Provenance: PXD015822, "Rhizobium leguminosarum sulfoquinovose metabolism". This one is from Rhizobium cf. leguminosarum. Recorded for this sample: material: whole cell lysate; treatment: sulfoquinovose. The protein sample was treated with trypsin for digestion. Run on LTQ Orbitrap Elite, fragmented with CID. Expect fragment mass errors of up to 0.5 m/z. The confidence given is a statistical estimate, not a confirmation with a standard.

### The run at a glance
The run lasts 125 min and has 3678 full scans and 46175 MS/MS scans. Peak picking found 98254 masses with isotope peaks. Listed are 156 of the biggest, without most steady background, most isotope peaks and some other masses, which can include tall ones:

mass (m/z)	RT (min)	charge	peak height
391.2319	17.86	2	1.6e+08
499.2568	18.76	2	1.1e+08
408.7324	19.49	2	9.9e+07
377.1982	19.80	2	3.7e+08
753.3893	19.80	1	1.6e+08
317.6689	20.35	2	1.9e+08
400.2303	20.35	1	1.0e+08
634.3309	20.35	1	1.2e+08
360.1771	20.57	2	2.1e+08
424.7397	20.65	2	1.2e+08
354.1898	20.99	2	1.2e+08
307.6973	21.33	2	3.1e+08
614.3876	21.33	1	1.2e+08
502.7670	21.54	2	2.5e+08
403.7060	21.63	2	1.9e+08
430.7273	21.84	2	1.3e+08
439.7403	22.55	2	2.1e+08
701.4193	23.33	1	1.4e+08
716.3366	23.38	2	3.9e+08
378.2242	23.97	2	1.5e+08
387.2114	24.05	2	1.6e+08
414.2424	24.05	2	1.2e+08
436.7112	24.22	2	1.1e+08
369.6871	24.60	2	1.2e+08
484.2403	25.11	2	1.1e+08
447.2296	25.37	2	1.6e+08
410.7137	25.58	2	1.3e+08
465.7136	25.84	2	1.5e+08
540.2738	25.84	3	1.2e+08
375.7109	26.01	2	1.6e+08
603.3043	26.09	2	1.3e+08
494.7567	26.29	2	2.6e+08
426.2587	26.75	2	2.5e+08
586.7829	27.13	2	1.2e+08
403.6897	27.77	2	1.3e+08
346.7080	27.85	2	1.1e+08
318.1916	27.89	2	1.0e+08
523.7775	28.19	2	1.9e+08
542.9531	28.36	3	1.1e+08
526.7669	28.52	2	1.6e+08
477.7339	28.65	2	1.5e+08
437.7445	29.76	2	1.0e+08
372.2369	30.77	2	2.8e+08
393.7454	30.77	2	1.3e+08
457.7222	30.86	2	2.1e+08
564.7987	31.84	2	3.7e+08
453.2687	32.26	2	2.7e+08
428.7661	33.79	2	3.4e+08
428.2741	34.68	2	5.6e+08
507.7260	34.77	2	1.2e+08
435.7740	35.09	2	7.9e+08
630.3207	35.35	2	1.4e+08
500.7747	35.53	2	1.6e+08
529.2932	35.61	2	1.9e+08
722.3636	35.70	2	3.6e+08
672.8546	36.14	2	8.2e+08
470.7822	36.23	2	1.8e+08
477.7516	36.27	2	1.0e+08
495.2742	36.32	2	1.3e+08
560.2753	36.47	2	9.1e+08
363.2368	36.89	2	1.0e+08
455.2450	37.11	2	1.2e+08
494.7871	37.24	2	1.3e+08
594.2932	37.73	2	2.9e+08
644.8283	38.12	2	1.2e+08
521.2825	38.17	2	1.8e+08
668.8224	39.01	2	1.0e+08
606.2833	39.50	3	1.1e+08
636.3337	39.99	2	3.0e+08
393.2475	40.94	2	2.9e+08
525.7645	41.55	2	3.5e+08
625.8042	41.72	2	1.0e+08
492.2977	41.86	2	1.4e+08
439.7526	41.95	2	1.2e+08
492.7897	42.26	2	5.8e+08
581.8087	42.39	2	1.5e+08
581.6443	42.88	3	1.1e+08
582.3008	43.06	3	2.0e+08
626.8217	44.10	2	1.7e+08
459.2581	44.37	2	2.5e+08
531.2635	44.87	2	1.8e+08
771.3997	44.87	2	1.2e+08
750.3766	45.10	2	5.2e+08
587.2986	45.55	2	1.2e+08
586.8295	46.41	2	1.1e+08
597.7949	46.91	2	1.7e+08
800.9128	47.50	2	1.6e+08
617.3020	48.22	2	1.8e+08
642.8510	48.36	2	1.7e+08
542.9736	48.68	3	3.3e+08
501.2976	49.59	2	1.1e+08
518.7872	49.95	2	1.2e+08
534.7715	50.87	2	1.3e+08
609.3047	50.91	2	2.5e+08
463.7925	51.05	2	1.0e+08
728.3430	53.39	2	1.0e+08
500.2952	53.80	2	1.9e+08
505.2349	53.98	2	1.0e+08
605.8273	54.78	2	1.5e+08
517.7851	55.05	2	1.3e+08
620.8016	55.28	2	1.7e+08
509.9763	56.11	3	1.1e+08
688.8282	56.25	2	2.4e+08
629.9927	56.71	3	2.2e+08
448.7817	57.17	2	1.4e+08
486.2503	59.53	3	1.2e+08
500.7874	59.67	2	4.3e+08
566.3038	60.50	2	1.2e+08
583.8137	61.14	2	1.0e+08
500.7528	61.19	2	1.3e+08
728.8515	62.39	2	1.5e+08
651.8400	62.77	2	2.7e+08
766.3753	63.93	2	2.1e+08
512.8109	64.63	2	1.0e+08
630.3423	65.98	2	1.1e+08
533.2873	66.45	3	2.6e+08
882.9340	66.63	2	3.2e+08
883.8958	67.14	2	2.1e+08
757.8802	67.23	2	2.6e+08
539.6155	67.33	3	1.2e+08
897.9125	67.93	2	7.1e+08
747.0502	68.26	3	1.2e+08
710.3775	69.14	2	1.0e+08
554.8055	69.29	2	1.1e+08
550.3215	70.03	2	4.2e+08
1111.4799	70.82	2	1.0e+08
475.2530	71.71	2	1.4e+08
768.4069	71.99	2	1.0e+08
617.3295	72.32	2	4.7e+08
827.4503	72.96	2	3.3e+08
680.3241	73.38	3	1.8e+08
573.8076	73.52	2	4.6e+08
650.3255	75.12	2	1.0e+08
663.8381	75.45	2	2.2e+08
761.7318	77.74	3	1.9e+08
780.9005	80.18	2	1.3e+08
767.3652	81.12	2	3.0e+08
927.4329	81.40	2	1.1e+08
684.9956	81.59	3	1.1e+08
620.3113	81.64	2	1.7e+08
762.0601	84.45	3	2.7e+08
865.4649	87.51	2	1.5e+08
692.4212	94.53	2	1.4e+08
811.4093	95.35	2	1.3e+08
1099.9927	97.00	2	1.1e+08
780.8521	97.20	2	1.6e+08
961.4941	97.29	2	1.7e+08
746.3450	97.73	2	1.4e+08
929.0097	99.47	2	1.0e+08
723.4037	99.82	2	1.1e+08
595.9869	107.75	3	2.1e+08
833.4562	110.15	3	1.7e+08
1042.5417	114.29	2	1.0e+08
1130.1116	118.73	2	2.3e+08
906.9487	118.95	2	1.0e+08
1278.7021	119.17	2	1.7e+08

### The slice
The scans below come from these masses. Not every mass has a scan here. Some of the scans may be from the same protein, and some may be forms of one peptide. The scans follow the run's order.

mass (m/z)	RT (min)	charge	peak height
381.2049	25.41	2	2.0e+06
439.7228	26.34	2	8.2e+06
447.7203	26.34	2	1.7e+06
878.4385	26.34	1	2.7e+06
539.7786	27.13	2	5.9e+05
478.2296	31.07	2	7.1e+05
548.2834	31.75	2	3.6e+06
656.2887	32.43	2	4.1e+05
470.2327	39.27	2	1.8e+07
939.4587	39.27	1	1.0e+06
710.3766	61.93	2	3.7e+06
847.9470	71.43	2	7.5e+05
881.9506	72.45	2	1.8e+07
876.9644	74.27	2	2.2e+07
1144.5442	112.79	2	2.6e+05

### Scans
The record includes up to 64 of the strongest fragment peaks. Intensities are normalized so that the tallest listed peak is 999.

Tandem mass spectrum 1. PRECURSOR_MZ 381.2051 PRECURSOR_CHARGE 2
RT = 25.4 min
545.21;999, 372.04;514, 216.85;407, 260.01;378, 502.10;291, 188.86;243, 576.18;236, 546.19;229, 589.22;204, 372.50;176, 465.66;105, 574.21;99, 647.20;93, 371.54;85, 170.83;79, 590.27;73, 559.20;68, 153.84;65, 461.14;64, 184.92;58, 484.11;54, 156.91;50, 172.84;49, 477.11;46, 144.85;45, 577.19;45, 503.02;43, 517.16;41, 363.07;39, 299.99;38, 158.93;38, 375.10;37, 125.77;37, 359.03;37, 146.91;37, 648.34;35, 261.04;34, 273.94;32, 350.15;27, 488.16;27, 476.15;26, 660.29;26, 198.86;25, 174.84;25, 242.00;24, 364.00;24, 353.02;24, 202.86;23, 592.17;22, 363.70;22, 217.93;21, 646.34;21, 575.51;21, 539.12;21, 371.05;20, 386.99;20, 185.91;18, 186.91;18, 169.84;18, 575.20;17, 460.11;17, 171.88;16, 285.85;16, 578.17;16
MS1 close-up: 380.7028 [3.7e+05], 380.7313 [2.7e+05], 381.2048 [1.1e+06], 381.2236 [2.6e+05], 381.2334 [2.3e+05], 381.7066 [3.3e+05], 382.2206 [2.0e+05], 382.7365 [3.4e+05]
Labelled peaks: y5 (545.21); parent-H2O^2+ (372.04); b2 (216.85); y2 (260.01); b5 (502.10); a2 (188.86); y5 isotope (546.19); b5-H2O (484.11); b5 isotope (503.02); y3 (375.10); y1 (146.91); b3 (273.94); y4 (488.16); b2-H2O (198.86)
Best hit: SEGIDIK, probability 45%; or another sequence or form, probability 55%

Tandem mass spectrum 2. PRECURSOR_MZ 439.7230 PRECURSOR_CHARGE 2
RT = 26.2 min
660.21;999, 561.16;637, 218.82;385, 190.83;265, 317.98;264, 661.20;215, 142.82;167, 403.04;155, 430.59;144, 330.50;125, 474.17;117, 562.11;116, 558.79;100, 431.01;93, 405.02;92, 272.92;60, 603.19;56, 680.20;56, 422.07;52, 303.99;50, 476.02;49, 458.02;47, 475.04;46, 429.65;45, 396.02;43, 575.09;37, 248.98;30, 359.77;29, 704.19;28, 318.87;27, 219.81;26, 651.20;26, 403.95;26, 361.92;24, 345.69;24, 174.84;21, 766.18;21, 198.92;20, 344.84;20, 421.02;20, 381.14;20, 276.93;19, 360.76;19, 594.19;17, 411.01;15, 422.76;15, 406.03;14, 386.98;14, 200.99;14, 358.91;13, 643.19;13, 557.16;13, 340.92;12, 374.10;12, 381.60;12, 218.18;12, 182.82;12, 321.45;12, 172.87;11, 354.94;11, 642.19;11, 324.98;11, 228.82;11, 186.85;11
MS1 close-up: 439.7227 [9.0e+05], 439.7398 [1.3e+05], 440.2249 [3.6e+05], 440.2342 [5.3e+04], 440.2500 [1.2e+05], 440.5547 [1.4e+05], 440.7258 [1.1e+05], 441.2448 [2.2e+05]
Labelled peaks: y6 (660.21); y5 (561.16); b2 (218.82); a2 (190.83); b3 (317.98); y6 isotope (661.20); y3 (403.04); parent-H2O^2+ (430.59); y6^2+ (330.50); y4 (474.17); y5 isotope (562.11); b4 (405.02); y2 (303.99); b5 (476.02); b5-H2O (458.02); y4 isotope (475.04); y7^2+ (396.02); b6 (575.09); b7 (704.19); y3 isotope (403.95); y1 (174.84); b4 isotope (406.03)
Best hit: SMVSAVER, probability 99%

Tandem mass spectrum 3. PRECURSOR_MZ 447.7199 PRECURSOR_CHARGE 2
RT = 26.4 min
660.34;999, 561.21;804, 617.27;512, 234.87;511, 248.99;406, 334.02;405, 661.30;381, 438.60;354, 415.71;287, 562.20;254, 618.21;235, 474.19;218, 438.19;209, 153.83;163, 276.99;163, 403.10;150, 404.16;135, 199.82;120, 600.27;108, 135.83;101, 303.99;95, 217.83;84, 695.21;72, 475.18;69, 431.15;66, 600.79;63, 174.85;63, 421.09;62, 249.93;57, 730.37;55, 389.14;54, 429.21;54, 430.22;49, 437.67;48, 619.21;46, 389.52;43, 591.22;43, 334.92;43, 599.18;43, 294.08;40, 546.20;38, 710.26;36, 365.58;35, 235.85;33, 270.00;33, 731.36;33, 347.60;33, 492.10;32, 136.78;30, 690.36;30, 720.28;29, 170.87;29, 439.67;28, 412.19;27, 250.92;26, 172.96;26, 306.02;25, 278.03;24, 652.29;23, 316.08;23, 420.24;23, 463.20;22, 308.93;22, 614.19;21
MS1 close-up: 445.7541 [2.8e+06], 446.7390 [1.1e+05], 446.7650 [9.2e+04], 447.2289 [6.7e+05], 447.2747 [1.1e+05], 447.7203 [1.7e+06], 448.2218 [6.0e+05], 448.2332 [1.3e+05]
Compared with scan 2, the neutral mass is about 15.99 Da heavier. The peaks in common include scan 2's y2, y3, y4, y5 and y6. Shifted by that mass: scan 2's b2 to 234.87, b3 to 334.02, b4 to 421.09, b5 to 492.10, b6 to 591.22.
Labelled peaks: y6 (660.34); y5 (561.21); b2 (234.87); b3 (334.02); y6 isotope (661.30); parent-H2O^2+ (438.60); y5 isotope (562.20); y4 (474.19); y3 (403.10); y2 (303.99); y4 isotope (475.18); b4 (421.09); b6 (591.22); b5 (492.10); b7 (720.28); a3 (306.02); b3-H2O (316.08)
Best hit: SM[+15.9949]VSAVER, probability 99%

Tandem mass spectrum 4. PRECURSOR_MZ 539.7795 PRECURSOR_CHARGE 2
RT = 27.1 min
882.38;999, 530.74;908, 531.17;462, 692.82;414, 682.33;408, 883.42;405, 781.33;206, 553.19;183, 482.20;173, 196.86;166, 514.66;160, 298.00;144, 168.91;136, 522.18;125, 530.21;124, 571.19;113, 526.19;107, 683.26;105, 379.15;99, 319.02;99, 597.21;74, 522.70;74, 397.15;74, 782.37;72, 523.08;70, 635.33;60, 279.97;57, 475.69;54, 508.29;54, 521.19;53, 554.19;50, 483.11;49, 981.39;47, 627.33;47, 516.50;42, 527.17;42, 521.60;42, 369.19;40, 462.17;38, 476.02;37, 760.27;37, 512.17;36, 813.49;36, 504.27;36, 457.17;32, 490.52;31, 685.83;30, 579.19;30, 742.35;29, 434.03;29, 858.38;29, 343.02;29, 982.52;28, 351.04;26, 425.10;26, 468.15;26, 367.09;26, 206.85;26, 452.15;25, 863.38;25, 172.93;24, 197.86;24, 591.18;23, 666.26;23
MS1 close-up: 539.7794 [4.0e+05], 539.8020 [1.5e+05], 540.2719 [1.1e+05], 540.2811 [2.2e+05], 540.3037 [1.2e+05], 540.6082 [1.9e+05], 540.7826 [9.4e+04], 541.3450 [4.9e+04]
Labelled peaks: y8 (882.38); parent-H2O^2+ (530.74); y6 (682.33); y8 isotope (883.42); y7 (781.33); y5 (553.19); y4 (482.20); b2 (196.86); b3 (298.00); a2 (168.91); b5 (526.19); y6 isotope (683.26); b4-H2O (379.15); y3 (319.02); b6 (597.21); b4 (397.15); y7 isotope (782.37); y5 isotope (554.19); y4 isotope (483.11); y9 (981.39); b5 isotope (527.17); a4 (369.19); b7 (760.27); b6-H2O (579.19); b7-H2O (742.35); y9 isotope (982.52)
Best hit: PVTVEAYGSR, probability 99%

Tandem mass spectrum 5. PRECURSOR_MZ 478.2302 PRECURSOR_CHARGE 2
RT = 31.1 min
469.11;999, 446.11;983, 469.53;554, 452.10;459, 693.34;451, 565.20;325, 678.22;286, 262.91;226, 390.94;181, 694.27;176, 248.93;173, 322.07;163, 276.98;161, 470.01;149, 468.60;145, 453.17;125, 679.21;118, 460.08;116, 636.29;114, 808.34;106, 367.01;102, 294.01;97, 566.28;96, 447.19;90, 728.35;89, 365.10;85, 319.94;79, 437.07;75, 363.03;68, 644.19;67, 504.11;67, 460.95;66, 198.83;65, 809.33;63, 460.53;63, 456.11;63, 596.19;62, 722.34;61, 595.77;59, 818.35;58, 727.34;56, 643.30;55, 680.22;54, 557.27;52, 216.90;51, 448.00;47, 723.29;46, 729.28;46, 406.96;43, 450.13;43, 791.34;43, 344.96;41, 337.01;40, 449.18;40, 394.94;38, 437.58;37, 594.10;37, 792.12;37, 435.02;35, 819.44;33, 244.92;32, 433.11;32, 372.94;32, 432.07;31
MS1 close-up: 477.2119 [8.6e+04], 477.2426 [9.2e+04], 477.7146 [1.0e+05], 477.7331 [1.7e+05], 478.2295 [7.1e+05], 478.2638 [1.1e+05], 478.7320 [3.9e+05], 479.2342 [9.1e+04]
Labelled peaks: parent-H2O^2+ (469.11); y4 (452.10); y7 (693.34); y5 (565.20); b2 (262.91); b4 (390.94); y7 isotope (694.27); y2-NH3 (276.98); y4 isotope (453.17); y6 (636.29); y8 (808.34); y2 (294.01); y5 isotope (566.28); y3 (365.10); b3 (319.94); a4 (363.03); b7-H2O (644.19); b5 (504.11); b2-H2O (244.92); b4-H2O (372.94)
Best hit: M[+15.9949]DGAISAFK, probability 99%

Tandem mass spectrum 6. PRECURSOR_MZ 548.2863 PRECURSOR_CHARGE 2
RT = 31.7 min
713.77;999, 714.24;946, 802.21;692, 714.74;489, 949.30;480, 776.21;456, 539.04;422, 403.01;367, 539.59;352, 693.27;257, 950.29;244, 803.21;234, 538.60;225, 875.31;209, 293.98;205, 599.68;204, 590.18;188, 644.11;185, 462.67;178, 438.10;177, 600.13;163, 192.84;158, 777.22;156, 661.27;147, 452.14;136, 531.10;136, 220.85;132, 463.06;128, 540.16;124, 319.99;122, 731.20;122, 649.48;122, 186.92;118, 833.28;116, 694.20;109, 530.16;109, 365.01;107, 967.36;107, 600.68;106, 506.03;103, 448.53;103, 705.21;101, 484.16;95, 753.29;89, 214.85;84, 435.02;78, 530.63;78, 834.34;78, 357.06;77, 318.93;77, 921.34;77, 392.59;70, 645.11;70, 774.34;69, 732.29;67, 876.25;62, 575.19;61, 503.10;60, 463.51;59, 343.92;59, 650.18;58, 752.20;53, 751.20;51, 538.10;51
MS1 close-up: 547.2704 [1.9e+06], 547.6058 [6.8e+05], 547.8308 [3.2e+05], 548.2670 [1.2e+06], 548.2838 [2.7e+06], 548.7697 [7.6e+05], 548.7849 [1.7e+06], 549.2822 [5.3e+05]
Relative to scan 5, this peptide measures about 140.11 Da heavier. The peaks in common include scan 5's y2, y3, y4 and y7. Moved by the same mass: that scan's b2 to 403.01 (b3 here), b4 to 531.10 (b5 here), b5 to 644.11 (b6 here).
Labelled peaks: b8 (802.21); b9 (949.30); parent-H2O^2+ (539.04); b3 (403.01); y7 (693.27); b9 isotope (950.29); b8 isotope (803.21); y2 (293.98); b6 (644.11); y4 (452.14); b5 (531.10); b7 (731.20); y7 isotope (694.20); y3 (365.01); y4-NH3 (435.02); b6 isotope (645.11); a8 (774.34); b7 isotope (732.29); a5 (503.10)
Best hit: RMDGAISAFK, probability 55%; or another sequence or form, probability 45%

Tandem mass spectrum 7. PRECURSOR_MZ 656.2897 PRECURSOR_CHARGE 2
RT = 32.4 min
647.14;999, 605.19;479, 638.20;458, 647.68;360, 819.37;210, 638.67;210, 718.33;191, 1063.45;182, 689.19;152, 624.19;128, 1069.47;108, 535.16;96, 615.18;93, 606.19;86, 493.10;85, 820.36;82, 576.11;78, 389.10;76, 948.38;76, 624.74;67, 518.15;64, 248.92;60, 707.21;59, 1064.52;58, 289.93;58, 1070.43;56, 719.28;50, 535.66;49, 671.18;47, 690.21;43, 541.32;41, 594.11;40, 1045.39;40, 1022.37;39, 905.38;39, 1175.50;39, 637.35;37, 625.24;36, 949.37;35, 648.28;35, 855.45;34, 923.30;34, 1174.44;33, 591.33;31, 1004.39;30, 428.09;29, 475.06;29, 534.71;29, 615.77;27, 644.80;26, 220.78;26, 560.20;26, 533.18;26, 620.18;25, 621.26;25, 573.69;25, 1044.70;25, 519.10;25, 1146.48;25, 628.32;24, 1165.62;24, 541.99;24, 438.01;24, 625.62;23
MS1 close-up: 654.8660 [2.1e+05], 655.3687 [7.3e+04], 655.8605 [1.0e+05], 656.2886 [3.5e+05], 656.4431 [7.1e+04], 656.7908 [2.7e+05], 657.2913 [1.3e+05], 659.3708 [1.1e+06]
Labelled peaks: parent-H2O^2+ (647.14); y5 (605.19); y7 (819.37); y6 (718.33); y9 (1063.45); b6-H2O (689.19); y5 isotope (606.19); b4 (493.10); y7 isotope (820.36); b5-H2O (576.11); y3 (389.10); y8 (948.38); y4 (518.15); b2 (248.92); b6 (707.21); y9 isotope (1064.52); y2 (289.93); y6 isotope (719.28); b6-H2O isotope (690.21); b5 (594.11); y9-H2O (1045.39); b9 (1022.37); b8-H2O (905.38); y8 isotope (949.37); b8 (923.30); b9-H2O (1004.39); b4-H2O (475.06); y4 isotope (519.10); y10-H2O (1146.48)
Best hit: M[+15.9949]TDETISEVDR, probability 99%

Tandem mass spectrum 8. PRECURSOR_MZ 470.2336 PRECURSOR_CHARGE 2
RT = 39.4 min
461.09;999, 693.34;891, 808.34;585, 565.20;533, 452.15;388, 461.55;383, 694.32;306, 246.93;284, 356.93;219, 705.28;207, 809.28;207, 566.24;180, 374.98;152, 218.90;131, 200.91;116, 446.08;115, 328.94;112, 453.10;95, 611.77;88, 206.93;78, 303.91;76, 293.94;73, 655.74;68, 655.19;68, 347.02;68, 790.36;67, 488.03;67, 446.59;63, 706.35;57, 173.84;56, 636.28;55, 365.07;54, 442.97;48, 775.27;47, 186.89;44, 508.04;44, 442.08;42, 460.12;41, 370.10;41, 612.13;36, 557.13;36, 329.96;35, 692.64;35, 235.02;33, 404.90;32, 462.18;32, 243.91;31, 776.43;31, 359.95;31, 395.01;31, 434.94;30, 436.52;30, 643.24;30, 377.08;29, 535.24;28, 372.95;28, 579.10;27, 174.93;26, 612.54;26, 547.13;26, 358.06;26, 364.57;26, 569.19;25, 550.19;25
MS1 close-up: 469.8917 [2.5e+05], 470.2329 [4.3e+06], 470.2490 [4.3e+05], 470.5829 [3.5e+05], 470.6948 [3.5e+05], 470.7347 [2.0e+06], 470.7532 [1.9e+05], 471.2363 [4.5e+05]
Relative to scan 5, the neutral mass is about 15.99 Da lighter. Shared peaks include that scan's y3, y4, y5, y6, y7 and y8. Moved by the same mass: that scan's b2 to 246.93, b3 to 303.91, b4 to 374.98, b5 to 488.03.
Labelled peaks: parent-H2O^2+ (461.09); y7 (693.34); y8 (808.34); y5 (565.20); y4 (452.15); y7 isotope (694.32); b2 (246.93); b4-H2O (356.93); y8 isotope (809.28); y5 isotope (566.24); b4 (374.98); a2 (218.90); y4 isotope (453.10); b3 (303.91); y8-H2O (790.36); b5 (488.03); y6 (636.28); y3 (365.07); b8-H2O (775.27); a5 (460.12); b6-H2O (557.13); b4-H2O isotope (358.06)
Best hit: MDGAISAFK, probability 99%

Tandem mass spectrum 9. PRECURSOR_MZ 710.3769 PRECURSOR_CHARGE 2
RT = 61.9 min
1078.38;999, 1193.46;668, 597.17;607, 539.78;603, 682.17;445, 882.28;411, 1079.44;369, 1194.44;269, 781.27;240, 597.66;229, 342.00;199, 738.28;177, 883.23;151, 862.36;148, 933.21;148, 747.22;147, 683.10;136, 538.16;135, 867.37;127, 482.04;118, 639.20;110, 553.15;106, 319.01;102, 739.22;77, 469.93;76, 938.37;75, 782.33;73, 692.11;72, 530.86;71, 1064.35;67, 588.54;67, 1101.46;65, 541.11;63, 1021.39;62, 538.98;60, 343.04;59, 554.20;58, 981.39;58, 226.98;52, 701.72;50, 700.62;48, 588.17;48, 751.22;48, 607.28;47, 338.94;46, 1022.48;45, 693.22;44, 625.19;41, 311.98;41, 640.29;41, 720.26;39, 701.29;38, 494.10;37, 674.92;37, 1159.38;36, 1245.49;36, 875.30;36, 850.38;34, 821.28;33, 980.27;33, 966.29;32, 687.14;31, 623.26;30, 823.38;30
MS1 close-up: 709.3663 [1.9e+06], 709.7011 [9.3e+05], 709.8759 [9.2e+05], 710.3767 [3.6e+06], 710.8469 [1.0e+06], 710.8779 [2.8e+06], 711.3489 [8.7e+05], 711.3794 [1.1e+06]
Relative to scan 4, this peptide measures about 341.19 Da heavier. Shared peaks include scan 4's y3, y4, y5, y6, y7, y8 and y9. Moved by the same mass: scan 4's b2 to 538.16 (b5 here), b3 to 639.20 (b6 here), b4 to 738.28 (b7 here), b5 to 867.37 (b8 here), b6 to 938.37 (b9 here).
Labelled peaks: y10 (1078.38); y11 (1193.46); y11^2+ (597.17); y10^2+ (539.78); y6 (682.17); y8 (882.28); y10 isotope (1079.44); y11 isotope (1194.44); y7 (781.27); b3 (342.00); b7 (738.28); y8 isotope (883.23); y6 isotope (683.10); b5 (538.16); b8 (867.37); y4 (482.04); b6 (639.20); y5 (553.15); y3 (319.01); b7 isotope (739.22); b9 (938.37); y7 isotope (782.33); b10 (1101.46); b5 isotope (538.98); y9 (981.39); b2 (226.98); b6 isotope (640.29); b7-H2O (720.26); parent-H2O^2+ (701.29); b12 (1245.49)
Best hit: ILDPVTVEAYGSR, probability 99%

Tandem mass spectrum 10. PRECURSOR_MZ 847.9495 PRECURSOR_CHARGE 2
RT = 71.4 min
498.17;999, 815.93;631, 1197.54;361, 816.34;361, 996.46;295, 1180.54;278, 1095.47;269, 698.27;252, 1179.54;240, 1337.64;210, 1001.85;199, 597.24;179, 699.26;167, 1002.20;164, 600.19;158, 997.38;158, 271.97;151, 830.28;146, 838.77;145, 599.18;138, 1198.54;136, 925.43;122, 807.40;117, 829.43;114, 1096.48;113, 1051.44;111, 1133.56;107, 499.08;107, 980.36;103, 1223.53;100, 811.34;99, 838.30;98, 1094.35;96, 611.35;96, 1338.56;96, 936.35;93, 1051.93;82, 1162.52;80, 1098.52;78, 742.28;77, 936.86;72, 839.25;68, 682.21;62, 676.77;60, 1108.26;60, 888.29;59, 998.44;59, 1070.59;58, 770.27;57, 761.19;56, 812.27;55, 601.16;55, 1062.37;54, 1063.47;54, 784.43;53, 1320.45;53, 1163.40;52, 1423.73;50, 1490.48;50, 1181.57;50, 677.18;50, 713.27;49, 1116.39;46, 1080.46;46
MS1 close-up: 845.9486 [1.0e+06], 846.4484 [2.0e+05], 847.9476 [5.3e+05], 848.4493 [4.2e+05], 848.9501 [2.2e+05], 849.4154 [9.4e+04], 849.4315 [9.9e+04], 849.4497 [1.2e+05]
Labelled peaks: y4 (498.17); b11 (1197.54); y9 (996.46); b11-NH3 (1180.54); y10 (1095.47); y6 (698.27); b11-H2O (1179.54); y12 (1337.64); y5 (597.24); b6 (699.26); b5 (600.19); y2 (271.97); parent-H2O^2+ (838.77); b11 isotope (1198.54); y8 (925.43); y10 isotope (1096.48); y4 isotope (499.08); b9-NH3 (980.36); y11 (1223.53); y7 (811.34); y12 isotope (1338.56); b10 (1098.52); a7 (742.28); b6-NH3 (682.21); b7 (770.27); y7 isotope (812.27); b5 isotope (601.16); b13 (1423.73); b11-NH3 isotope (1181.57); b10-H2O (1080.46)
Best hit: M[+15.9949]PLNQVANITVPEPR, probability 99%

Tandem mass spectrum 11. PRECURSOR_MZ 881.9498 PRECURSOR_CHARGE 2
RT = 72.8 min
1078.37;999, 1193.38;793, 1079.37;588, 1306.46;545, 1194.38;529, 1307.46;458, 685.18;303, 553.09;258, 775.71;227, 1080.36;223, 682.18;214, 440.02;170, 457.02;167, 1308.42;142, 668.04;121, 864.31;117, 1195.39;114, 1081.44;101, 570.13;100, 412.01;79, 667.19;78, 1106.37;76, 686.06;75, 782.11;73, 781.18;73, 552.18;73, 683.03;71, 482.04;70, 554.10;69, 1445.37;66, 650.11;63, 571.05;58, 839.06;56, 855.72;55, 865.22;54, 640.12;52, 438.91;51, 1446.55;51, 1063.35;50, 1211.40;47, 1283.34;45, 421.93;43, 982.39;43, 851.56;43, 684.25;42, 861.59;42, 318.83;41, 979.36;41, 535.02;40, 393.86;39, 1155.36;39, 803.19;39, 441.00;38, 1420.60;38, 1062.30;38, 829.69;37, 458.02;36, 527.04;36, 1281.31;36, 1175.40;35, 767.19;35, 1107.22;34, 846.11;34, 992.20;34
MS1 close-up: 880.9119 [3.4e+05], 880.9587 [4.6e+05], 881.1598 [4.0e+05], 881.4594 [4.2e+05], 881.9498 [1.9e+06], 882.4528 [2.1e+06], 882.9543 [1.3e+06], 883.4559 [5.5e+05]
Compared with scan 9, this peptide measures about 343.15 Da heavier. The peaks in common include that scan's y4, y6, y7, y10 and y11. Shifted by that mass: that scan's b2 to 570.13 (b6 here), b3 to 685.18 (b7 here), b6 to 982.39 (b10 here), b7 to 1081.44 (b11 here).
Labelled peaks: y10 (1078.37); y11 (1193.38); y10 isotope (1079.37); y12 (1306.46); y11 isotope (1194.38); y12 isotope (1307.46); b7 (685.18); y5 or b6-NH3 (553.09); y6 (682.18); b5-NH3 (440.02); b5 (457.02); b7-NH3 (668.04); b9-NH3 (864.31); b11 (1081.44); b6 (570.13); b7-H2O (667.19); b7 isotope (686.06); b8 (782.11); y7 (781.18); b6-H2O (552.18); y6 isotope (683.03); y4 (482.04); b11-H2O (1063.35); b10 (982.39); y5-H2O (535.02); b5-NH3 isotope (441.00); b5 isotope (458.02); y11-H2O (1175.40); y14^2+ (767.19)
Best hit: ASANILDPVTVEAYGSR, probability 99%

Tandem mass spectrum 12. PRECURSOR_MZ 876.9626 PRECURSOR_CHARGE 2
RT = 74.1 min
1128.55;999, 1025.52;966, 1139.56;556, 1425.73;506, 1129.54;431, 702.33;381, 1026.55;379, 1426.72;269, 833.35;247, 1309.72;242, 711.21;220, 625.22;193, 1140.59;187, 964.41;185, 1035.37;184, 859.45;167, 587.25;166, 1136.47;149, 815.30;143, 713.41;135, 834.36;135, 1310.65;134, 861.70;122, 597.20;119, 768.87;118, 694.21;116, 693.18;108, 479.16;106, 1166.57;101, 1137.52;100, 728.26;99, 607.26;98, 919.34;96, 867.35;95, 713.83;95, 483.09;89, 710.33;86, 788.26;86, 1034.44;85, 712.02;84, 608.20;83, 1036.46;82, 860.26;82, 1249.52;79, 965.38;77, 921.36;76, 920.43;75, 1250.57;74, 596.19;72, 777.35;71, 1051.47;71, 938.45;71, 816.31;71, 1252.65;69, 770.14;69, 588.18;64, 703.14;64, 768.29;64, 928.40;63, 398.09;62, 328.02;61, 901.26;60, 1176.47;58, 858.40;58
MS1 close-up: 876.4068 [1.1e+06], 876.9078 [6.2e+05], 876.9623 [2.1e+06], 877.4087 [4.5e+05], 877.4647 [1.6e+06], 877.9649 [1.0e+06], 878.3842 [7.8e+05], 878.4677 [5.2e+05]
Labelled peaks: y9 (1025.52); y10 (1139.56); y6 (702.33); y9 isotope (1026.55); y12 (1309.72); b7-NH3 (711.21); y10 isotope (1140.59); y5 (587.25); y7 (815.30); y12 isotope (1310.65); b6-NH3 (597.20); y14^2+ (768.87); b11 (1166.57); b7 (728.26); b5-H2O (483.09); b7-H2O (710.33); b10-NH3 (1034.44); b9-NH3 (921.36); b6-H2O (596.19); b10 (1051.47); b9 (938.45); y7 isotope (816.31); y11 (1252.65); y5 isotope (588.18); y6 isotope (703.14); y8 (928.40)
Best hit: ESNLGLNPIIDGQNLR, probability 99%

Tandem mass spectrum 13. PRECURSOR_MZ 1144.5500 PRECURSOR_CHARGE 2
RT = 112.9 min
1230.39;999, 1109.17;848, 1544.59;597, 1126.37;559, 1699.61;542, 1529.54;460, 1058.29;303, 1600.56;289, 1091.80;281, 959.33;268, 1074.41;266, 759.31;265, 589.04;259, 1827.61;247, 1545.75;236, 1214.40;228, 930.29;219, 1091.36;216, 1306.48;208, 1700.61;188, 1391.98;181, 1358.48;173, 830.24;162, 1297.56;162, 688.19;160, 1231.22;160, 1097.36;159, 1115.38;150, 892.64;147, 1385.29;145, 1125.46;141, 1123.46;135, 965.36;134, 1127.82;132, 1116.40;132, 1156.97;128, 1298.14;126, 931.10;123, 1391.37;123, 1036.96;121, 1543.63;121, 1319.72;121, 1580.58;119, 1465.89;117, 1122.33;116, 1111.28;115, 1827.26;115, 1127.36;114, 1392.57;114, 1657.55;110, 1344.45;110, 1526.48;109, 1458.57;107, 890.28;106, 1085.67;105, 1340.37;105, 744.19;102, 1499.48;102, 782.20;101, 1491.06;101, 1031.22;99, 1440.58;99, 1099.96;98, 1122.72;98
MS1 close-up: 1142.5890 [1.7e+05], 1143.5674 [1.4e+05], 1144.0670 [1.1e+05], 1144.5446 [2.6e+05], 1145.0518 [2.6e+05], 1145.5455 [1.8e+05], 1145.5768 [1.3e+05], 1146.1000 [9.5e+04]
Labelled peaks: y12 (1230.39); y14 (1544.59); b16 (1699.61); b14 (1529.54); b9 (1058.29); b15 (1600.56); y9 (959.33); y10 (1074.41); y7 (759.31); y5 (589.04); b17 (1827.61); y14 isotope (1545.75); b11 (1214.40); b8 (930.29); b16 isotope (1700.61); y13 (1358.48); y8 (830.24); y6 (688.19); y12 isotope (1231.22); b10-H2O (1097.36); b10 (1115.38); b10 isotope (1116.40); b8 isotope (931.10); y15 (1657.55); b13 (1458.57); b7 (744.19); b13-H2O (1440.58)
Best hit: DALAEMIWQGVDEAAVQDAQK, probability 99%

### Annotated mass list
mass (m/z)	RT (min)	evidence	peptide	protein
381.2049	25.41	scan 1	SEGIDIK (only a guess)	frr, if the peptide is right
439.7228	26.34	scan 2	SMVSAVER	frr
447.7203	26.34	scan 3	SM[+15.9949]VSAVER	frr
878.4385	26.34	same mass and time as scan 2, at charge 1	SMVSAVER	frr
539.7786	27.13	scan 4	PVTVEAYGSR	frr
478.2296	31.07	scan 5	M[+15.9949]DGAISAFK	frr
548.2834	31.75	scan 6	RMDGAISAFK (uncertain)	frr, if the peptide is right
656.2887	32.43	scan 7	M[+15.9949]TDETISEVDR	frr
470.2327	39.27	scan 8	MDGAISAFK	frr
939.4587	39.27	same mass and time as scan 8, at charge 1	MDGAISAFK	frr
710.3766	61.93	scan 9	ILDPVTVEAYGSR	frr
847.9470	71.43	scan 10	M[+15.9949]PLNQVANITVPEPR	frr
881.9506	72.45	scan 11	ASANILDPVTVEAYGSR	frr
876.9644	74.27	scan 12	ESNLGLNPIIDGQNLR	frr
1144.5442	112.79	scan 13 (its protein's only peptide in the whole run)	DALAEMIWQGVDEAAVQDAQK	Amino acid ABC transporter ATP-binding protein (A0A154IRP8) (rests on one peptide)

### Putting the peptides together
- Scans 2, 3, 4, 5, 7, 8, 9, 10, 11 and 12: 8 peptides of Ribosome-recycling factor (frr, A0A179BE20, Rhizobium leguminosarum). These scans cover residues 14-22, 33-64, 74-81, 85-100 and 164-174 of its 186 residues. Scans 1 and 6 may belong here too.